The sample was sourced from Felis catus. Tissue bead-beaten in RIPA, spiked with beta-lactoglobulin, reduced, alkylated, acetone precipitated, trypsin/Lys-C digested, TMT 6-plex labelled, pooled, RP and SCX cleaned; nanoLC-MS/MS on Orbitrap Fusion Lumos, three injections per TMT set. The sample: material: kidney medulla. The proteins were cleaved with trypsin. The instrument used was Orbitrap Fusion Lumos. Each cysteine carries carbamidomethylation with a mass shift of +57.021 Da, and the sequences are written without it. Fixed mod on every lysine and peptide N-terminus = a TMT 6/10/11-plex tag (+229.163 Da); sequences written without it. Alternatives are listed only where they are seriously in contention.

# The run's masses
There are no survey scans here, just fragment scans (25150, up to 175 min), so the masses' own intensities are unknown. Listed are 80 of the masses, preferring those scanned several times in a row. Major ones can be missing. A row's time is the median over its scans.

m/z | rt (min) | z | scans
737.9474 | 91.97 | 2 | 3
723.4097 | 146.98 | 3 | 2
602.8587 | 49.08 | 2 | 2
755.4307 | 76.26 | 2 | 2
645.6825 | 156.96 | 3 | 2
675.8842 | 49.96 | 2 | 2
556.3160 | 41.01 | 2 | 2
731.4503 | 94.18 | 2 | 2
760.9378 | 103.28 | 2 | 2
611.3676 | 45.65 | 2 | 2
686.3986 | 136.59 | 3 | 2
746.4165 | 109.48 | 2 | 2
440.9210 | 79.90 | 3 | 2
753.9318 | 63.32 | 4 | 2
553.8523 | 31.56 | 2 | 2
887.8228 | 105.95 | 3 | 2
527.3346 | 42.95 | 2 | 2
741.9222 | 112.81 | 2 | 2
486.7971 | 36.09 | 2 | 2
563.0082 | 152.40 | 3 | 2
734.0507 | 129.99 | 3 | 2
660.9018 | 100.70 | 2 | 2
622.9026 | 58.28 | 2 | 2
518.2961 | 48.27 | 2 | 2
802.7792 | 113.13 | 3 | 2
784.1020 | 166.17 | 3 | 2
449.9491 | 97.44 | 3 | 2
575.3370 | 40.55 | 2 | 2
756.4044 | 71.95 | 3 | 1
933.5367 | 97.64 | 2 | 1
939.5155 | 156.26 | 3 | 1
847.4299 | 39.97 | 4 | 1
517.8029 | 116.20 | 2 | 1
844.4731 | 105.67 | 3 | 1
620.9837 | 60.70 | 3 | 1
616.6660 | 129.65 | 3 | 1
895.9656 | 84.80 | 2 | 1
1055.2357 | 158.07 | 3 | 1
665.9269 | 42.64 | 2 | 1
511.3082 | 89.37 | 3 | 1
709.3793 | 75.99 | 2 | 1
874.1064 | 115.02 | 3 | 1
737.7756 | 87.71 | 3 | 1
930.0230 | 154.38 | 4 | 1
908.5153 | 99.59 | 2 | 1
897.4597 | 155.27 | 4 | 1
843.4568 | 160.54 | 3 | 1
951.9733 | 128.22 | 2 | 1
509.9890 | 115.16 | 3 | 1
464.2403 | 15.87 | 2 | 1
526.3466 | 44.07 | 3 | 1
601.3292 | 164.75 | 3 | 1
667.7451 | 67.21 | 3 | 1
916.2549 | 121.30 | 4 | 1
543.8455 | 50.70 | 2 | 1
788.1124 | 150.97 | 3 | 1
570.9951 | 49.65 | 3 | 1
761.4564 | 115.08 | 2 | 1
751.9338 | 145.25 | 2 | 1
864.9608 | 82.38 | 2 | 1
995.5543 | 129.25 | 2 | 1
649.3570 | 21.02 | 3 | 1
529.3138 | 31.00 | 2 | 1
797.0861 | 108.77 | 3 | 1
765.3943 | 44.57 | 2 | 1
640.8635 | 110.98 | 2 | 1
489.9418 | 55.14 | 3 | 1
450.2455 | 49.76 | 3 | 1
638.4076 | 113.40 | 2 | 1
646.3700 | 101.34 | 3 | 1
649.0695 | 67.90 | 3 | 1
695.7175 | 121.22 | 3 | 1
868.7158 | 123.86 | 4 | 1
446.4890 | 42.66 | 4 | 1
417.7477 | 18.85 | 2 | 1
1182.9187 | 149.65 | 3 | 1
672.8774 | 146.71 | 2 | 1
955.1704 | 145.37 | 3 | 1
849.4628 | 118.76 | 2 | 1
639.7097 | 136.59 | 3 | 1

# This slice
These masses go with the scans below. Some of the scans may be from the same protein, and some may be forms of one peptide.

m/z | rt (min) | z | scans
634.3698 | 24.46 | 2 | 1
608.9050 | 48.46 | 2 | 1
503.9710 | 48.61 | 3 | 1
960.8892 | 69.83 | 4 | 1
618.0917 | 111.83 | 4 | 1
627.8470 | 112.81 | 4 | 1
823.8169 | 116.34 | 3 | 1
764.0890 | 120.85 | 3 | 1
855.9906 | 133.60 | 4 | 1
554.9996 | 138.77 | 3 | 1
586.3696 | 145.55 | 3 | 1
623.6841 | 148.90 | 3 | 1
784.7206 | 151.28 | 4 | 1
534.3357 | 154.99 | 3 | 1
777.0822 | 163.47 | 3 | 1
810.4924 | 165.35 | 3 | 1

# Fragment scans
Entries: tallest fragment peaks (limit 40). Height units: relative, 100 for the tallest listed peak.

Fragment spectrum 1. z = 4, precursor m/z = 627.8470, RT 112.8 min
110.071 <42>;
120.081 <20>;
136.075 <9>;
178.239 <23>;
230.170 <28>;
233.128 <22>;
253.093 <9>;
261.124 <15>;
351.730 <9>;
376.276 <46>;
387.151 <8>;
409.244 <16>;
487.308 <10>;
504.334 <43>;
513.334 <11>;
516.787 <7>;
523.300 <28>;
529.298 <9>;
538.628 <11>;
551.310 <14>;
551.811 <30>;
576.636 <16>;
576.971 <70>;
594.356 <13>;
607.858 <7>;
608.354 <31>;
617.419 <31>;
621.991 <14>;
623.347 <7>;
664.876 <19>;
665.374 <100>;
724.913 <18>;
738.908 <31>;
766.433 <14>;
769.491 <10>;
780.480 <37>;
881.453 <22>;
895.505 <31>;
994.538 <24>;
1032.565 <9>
Putative IDs:
1) KDDLDGINFHDYLQK (99%)
Peak annotations: 376.276 is y1, 504.334 is y2, 617.419 is y3, 780.480 is y4, 895.505 is y5, 1032.565 is y6, 516.787 is y6^2, 351.730 is b2^2, 409.244 is b3^2, 523.300 is b5^2, 551.811 is b6^2, 608.354 is b7^2, 665.374 is b8^2, 738.908 is b9^2, 538.628 is b10^3, 576.971 is b11^3, 487.308 is y2-NH3, 623.347 is precursor-H2O^4, 253.093 is internal HD, 110.071 is imm. H, 120.081 is imm. F, 136.075 is imm. Y, 230.170 is intact tag

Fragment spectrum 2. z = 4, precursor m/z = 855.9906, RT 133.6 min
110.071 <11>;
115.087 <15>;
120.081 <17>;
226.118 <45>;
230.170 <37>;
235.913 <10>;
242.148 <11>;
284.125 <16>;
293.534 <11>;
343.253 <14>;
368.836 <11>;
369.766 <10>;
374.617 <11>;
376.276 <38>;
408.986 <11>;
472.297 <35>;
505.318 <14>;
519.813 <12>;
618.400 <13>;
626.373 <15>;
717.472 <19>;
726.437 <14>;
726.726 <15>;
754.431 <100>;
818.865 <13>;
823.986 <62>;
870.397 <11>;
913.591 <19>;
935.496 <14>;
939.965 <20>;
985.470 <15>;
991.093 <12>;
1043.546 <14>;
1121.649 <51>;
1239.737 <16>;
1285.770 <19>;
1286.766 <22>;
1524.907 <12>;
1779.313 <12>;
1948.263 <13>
Putative IDs:
1) LEPGQPQLSPGISTIHLHPQFPVVIEK at M+1 (85%)
2) LEPGQPQLSPGISTIHLHPQ(deam)FPVVIEK (5%)
The extra dalton could be deamidation or an isotope peak.
Peak annotations for the leading candidate: 376.276 is y1, 505.318 is y2, 618.400 is y3, 717.472 is y4, 913.591 is y6, 1285.770 is y9, 343.253 is b1, 472.297 is b2, 626.373 is b4, 754.431 is b5, 726.437 is a5, 284.125 is internal EPG, 110.071 is imm. H, 120.081 is imm. F, 230.170 is intact tag, 1286.766 is y9 iso1

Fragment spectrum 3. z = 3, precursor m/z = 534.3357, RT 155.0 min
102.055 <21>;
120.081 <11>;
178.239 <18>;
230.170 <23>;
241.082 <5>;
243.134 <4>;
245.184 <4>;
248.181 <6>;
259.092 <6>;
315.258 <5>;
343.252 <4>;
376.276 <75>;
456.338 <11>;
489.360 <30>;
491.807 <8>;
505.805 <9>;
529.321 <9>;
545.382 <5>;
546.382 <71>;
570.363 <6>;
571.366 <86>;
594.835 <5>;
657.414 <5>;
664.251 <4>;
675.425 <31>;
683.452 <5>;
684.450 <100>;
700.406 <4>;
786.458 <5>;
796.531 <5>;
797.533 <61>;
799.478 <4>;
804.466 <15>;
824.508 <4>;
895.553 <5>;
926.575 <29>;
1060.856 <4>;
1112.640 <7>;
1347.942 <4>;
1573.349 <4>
Putative IDs:
1) LIDLLEEGLK (99%)
Peak annotations: 376.276 is y1, 489.360 is y2, 245.184 is y2^2, 546.382 is y3, 675.425 is y4, 804.466 is y5, 343.252 is b1, 456.338 is b2, 571.366 is b3, 684.450 is b4, 797.533 is b5, 926.575 is b6, 1112.640 is b8, 657.414 is y4-H2O, 786.458 is y5-H2O, 315.258 is a1, 241.082 is internal EE-H2O, 243.134 is internal LE, 259.092 is internal EE, 102.055 is imm. E, 230.170 is intact tag

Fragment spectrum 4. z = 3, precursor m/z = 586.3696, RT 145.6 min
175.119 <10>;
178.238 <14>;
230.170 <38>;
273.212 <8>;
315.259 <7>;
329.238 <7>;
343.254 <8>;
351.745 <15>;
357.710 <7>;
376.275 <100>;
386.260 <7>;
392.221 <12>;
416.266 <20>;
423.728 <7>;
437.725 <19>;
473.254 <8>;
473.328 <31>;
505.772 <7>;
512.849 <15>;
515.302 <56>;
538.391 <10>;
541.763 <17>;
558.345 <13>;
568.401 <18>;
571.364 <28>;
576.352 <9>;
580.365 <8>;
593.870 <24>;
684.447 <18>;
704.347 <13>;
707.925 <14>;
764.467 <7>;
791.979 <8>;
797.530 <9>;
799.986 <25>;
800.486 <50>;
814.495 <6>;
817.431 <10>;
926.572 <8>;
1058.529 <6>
Compared with scan 3, this peptide measures about 156.10 Da heavier. Recurring here: scan 3's b1, b3, b4, b5 and b6.
Putative IDs:
1) LIDLLEEGLKR (99%)
Peak annotations: 175.119 is y1, 351.745 is y4^2, 416.266 is y5^2, 593.870 is y8^2, 707.925 is y10^2, 343.254 is b1, 571.364 is b3, 684.447 is b4, 797.530 is b5, 926.572 is b6, 814.495 is y5-NH3, 315.259 is a1, 580.365 is precursor-H2O^3, 230.170 is intact tag

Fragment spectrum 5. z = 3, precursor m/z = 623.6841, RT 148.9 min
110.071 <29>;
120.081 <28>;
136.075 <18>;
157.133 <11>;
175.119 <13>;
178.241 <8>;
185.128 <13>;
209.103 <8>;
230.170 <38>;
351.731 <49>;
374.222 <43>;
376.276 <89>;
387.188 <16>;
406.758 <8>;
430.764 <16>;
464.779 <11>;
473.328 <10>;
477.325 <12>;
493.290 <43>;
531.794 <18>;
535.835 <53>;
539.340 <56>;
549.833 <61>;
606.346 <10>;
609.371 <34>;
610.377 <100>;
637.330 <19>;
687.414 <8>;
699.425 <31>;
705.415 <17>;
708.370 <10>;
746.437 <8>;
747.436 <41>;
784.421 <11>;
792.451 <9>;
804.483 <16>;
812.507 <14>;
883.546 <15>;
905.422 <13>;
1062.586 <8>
Putative IDs:
1) GVEIALAMACFTK (99%)
Peak annotations: 376.276 is y1, 477.325 is y2, 784.421 is y4, 699.425 is b5, 812.507 is b6, 883.546 is b7, 610.377 is b4-H2O, 120.081 is imm. F, 230.170 is intact tag

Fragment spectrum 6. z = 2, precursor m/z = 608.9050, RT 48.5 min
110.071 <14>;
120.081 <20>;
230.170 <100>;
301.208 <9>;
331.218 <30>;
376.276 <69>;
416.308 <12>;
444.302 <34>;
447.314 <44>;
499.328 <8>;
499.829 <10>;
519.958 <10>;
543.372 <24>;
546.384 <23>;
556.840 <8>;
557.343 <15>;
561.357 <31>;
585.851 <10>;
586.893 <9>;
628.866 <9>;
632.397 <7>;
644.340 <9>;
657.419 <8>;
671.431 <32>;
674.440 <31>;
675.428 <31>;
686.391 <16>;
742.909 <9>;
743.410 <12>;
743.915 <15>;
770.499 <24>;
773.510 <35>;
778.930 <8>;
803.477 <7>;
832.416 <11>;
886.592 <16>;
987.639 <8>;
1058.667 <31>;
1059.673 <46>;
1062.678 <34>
Putative IDs:
1) TIVQVAK (99%)
Peak annotations: 376.276 is y1, 447.314 is y2, 546.384 is y3, 674.440 is y4, 773.510 is y5, 886.592 is y6, 331.218 is b1, 444.302 is b2, 543.372 is b3, 671.431 is b4, 770.499 is b5, 657.419 is y4-NH3, 416.308 is a2, 230.170 is intact tag

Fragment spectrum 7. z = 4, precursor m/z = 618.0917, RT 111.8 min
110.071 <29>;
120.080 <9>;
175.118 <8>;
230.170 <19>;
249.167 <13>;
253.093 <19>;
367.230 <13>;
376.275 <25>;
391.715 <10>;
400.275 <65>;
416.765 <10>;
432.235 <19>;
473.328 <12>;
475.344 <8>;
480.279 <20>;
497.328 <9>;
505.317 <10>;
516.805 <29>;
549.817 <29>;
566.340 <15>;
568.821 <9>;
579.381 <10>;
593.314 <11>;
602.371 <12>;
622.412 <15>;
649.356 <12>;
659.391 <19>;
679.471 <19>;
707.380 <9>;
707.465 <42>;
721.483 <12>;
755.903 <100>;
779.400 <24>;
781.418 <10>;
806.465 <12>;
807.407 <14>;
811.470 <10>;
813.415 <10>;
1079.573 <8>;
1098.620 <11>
Putative IDs:
1) GLPPIHDPWEPKPDWAR (99%)
Peak annotations: 175.118 is y1, 432.235 is y3, 1098.620 is y7, 549.817 is y7^2, 707.380 is y9^2, 755.903 is y10^2, 813.415 is y11^2, 400.275 is b2, 497.328 is b3, 707.465 is b5, 480.279 is b7^2, 679.471 is a5, 253.093 is internal HD, 110.071 is imm. H, 230.170 is intact tag
Probable co-eluting peptide: HLWDYTFGPEK (3+, m/z 617.67): 376.275 is y1, 505.317 is y2, 602.371 is y3, 659.391 is y4, 781.418 is b4, 806.465 is y5

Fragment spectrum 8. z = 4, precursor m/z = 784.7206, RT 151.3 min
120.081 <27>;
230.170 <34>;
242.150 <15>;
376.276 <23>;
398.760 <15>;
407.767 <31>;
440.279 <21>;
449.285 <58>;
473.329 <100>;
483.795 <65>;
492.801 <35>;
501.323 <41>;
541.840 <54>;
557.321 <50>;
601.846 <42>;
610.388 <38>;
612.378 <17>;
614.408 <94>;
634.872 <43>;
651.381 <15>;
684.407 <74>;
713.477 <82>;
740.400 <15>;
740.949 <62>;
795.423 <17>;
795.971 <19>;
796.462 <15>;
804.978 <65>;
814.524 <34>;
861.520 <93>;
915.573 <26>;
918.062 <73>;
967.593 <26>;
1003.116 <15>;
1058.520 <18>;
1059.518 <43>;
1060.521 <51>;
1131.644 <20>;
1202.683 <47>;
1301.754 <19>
Putative IDs:
1) TGIIVTTSEAVLLQLVADKDHPK (99%)
Peak annotations: 376.276 is y1, 473.329 is y2, 610.388 is y3, 541.840 is y5^2, 634.872 is y7^2, 684.407 is y8^2, 740.949 is y9^2, 804.978 is y10^2, 861.520 is y11^2, 918.062 is y12^2, 612.378 is y12^3, 967.593 is y13^2, 1003.116 is y14^2, 501.323 is b3, 614.408 is b4, 713.477 is b5, 814.524 is b6, 915.573 is b7, 1131.644 is b9, 1202.683 is b10, 1301.754 is b11, 795.971 is y10-H2O^2, 796.462 is y10-NH3^2, 242.150 is internal LQ, 230.170 is intact tag

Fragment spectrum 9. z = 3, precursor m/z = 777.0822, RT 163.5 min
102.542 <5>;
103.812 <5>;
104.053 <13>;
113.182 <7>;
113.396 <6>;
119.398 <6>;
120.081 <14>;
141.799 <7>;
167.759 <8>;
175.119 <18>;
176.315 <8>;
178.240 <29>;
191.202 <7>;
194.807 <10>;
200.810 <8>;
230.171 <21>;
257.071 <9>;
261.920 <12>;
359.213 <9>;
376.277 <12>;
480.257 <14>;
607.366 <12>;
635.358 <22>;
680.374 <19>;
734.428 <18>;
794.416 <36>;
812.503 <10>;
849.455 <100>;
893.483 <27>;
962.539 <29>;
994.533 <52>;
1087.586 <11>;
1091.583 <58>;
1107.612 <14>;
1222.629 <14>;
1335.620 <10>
Putative IDs:
1) EYIVDLEMLTVNSIGTFR (99%)
Peak annotations: 175.119 is y1, 480.257 is y4, 680.374 is y6, 794.416 is y7, 893.483 is y8, 994.533 is y9, 1107.612 is y10, 359.213 is b1, 635.358 is b3, 734.428 is b4, 849.455 is b5, 962.539 is b6, 1091.583 is b7, 1222.629 is b8, 607.366 is a3, 104.053 is imm. M, 120.081 is imm. F, 230.171 is intact tag

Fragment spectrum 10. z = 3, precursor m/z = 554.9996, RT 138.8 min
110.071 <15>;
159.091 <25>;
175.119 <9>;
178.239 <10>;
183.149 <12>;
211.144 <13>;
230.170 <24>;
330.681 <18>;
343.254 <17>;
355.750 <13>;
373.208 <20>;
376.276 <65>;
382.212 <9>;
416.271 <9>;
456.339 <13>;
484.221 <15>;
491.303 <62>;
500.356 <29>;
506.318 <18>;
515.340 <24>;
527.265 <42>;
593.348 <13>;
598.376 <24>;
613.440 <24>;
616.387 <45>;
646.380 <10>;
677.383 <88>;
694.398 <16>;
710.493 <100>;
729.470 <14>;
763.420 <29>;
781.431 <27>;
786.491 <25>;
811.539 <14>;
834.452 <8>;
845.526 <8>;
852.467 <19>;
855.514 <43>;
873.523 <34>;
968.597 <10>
Putative IDs:
1) VSVTLGSIWDK (99%)
Peak annotations: 376.276 is y1, 491.303 is y2, 677.383 is y3, 416.271 is b2, 515.340 is b3, 616.387 is b4, 729.470 is b5, 786.491 is b6, 873.523 is b7, 330.681 is y3-NH3^2, 598.376 is b4-H2O, 855.514 is b7-H2O, 968.597 is b8-H2O, 845.526 is a7, 159.091 is imm. W, 230.170 is intact tag

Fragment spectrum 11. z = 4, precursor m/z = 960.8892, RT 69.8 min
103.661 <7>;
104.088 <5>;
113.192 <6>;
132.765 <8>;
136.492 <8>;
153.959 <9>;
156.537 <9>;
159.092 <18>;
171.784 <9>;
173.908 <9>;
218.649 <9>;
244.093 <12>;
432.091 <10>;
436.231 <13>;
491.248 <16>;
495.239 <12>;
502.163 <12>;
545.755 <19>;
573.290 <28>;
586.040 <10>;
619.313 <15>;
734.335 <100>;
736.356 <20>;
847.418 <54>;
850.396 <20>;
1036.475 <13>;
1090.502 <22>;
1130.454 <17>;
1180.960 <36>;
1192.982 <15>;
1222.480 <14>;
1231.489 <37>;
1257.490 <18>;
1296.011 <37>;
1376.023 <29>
Putative IDs:
1) TCQDINECETTNECREDEMCWNYHGGFR (99%)
Peak annotations: 436.231 is y4, 573.290 is y5, 736.356 is y6, 850.396 is y7, 1036.475 is y8, 1180.960 is y18^2, 1231.489 is y19^2, 1296.011 is y20^2, 1376.023 is y21^2, 491.248 is b2, 619.313 is b3, 734.335 is b4, 847.418 is b5, 1090.502 is b7, 1192.982 is b17^2, 1222.480 is y19-H2O^2, 244.093 is internal QD, 159.092 is imm. W

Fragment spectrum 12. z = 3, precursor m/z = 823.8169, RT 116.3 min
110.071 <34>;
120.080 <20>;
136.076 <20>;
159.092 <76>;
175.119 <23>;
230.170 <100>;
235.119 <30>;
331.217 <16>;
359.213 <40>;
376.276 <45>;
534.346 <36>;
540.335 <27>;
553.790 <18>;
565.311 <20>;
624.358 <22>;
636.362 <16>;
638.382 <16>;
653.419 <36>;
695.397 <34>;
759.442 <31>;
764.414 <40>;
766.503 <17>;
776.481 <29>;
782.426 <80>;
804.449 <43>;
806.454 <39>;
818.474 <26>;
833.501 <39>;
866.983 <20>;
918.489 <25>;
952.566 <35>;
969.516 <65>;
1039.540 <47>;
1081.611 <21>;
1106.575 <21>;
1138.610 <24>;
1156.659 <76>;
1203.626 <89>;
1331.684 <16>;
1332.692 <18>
Putative IDs:
1) GGPVILADEIKNPAMEK (99%)
Peak annotations: 376.276 is y1, 636.362 is y3, 804.449 is y5, 918.489 is y6, 638.382 is y7^2, 759.442 is y9^2, 540.335 is b4, 653.419 is b5, 766.503 is b6, 952.566 is b8, 1081.611 is b9, 776.481 is b11^2, 833.501 is b12^2, 230.170 is intact tag
Probable co-eluting peptide: EPPAASWAVQPHYQLATAFR (3+, m/z 823.77): 175.119 is y1, 565.311 is y5, 624.358 is b4, 695.397 is b5, 782.426 is b6, 806.454 is y7, 969.516 is y8, 1039.540 is b8, 1106.575 is y9, 1138.610 is b9, 1203.626 is y10, 1331.684 is y11

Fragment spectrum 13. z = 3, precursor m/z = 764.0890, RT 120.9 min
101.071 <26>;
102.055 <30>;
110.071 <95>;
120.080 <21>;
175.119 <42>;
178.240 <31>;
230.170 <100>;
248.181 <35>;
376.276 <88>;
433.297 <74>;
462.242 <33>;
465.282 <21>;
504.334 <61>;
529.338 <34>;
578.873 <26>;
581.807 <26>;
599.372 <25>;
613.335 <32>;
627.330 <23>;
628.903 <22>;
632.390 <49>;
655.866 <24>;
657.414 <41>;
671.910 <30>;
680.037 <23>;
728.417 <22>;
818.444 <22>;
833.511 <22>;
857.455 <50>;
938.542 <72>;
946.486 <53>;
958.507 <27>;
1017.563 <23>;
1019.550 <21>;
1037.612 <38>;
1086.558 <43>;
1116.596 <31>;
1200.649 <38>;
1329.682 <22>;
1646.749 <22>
Putative IDs:
1) SQVICEVAHVTLQGGPPLR (90%)
Peak annotations: 175.119 is y1, 938.542 is y9, 1037.612 is y10, 657.414 is b4, 946.486 is b6, 1116.596 is b8, 627.330 is b9^2, 465.282 is y4-NH3, 101.071 is imm. Q, 102.055 is imm. E, 110.071 is imm. H, 230.170 is intact tag

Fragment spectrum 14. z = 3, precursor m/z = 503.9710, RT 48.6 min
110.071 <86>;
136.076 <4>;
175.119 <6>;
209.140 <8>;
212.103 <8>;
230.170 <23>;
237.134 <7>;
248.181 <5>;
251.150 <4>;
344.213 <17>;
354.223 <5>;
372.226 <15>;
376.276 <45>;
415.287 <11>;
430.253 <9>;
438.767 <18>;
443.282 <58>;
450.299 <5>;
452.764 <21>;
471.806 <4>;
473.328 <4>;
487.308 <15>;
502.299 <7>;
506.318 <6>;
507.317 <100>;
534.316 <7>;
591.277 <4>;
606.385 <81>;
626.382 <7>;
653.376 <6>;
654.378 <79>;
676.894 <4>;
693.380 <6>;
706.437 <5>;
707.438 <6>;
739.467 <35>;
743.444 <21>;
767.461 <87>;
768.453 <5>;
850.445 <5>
Putative IDs:
1) NVPNLHVMK (99%)
Peak annotations: 376.276 is y1, 507.317 is y2, 606.385 is y3, 743.444 is y4, 372.226 is y4^2, 534.316 is y7^2, 344.213 is b1, 443.282 is b2, 654.378 is b4, 767.461 is b5, 452.764 is b6^2, 502.299 is b7^2, 415.287 is a2, 626.382 is a4, 739.467 is a5, 209.140 is internal HV-CO, 212.103 is internal PN, 237.134 is internal HV, 251.150 is internal LH, 110.071 is imm. H, 230.170 is intact tag

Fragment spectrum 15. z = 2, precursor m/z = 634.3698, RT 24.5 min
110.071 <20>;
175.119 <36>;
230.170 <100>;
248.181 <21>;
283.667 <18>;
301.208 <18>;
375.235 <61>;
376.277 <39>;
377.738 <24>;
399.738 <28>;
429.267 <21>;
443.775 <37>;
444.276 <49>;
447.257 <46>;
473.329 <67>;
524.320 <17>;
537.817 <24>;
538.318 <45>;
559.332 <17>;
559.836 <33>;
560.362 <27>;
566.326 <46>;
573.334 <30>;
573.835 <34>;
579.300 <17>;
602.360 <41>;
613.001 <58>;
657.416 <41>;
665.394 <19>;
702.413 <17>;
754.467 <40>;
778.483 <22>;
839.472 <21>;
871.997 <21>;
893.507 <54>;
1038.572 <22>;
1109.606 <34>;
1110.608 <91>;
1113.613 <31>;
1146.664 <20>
Putative IDs:
1) AQHVLDVTR (99%)
Peak annotations: 175.119 is y1, 375.235 is y3, 702.413 is y6, 839.472 is y7, 301.208 is b1, 429.267 is b2, 566.326 is b3, 665.394 is b4, 778.483 is b5, 893.507 is b6, 447.257 is b6^2, 110.071 is imm. H, 230.170 is intact tag

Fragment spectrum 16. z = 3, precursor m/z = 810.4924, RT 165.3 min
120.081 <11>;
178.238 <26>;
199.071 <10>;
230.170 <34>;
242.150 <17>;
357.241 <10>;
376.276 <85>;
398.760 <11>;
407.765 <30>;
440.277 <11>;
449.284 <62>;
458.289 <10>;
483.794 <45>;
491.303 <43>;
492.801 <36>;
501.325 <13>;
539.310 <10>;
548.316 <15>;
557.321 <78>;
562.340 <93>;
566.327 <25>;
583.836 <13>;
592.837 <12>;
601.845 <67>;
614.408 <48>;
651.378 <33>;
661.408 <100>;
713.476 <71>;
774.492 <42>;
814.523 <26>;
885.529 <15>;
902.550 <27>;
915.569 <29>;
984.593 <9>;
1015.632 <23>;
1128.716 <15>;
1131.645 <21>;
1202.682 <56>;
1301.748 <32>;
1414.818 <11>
Against scan 8, this peptide measures about 706.40 Da lighter. Recurring here: that scan's b4, b5, b6, b7, b9, b10, b11 and y1.
Putative IDs:
1) TGIIVTTSEAVLLQLVADK (99%)
Peak annotations: 376.276 is y1, 491.303 is y2, 562.340 is y3, 661.408 is y4, 774.492 is y5, 902.550 is y6, 1015.632 is y7, 1128.716 is y8, 501.325 is b3, 614.408 is b4, 713.476 is b5, 814.523 is b6, 915.569 is b7, 1131.645 is b9, 1202.682 is b10, 1301.748 is b11, 885.529 is y6-NH3, 984.593 is b8-H2O, 242.150 is internal LQ, 230.170 is intact tag

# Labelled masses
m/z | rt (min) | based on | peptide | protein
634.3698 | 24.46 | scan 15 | AQHVLDVTR | DNASE2
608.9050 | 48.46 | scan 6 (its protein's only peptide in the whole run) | TIVQVAK | Chitinase domain-containing protein 1 (A0ABI7W529) (rests on one peptide)
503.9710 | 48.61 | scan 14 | NVPNLHVMK | Small ribosomal subunit protein eS10 (A0ABI8ABG1)
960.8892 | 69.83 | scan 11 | TCQDINECETTNECREDEMCWNYHGGFR | EFEMP1
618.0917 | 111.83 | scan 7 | GLPPIHDPWEPKPDWAR | NHERF2
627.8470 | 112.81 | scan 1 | KDDLDGINFHDYLQK | AIG1-type G domain-containing protein (A0ABI8AAE0)
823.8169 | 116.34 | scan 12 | GGPVILADEIKNPAMEK | ARFIP1
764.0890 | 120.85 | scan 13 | SQVICEVAHVTLQGGPPLR | SIRPA
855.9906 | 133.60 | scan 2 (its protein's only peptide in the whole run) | LEPGQPQLSPGISTIHLHPQFPVVIEK at M+1 | LTBP1 (rests on one peptide)
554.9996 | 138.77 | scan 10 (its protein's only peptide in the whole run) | VSVTLGSIWDK | GANAB (rests on one peptide)
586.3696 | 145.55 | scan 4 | LIDLLEEGLKR | WWC1
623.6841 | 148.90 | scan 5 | GVEIALAMACFTK | MRPL50
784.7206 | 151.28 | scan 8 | TGIIVTTSEAVLLQLVADKDHPK | ISOC1
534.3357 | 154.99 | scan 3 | LIDLLEEGLK | WWC1
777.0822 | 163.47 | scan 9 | EYIVDLEMLTVNSIGTFR | EFEMP1
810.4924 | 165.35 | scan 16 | TGIIVTTSEAVLLQLVADK | ISOC1

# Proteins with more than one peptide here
- Scans 3 and 4: 2 peptides of Arginine--tRNA ligase, cytoplasmic (WWC1, A0ABI7YVE8). These scans cover residues 1611-1621 of its 1809 residues.
- Scans 8 and 16: 2 peptides of Isochorismatase domain-containing protein 1 (ISOC1, A0ABI7Y884). These scans cover residues 253-275 of its 296 residues.
- Scans 9 and 11: 2 peptides of EGF-like domain-containing protein (EFEMP1, A0ABI7VR07). These scans cover residues 342-369 and 471-488 of its 504 residues.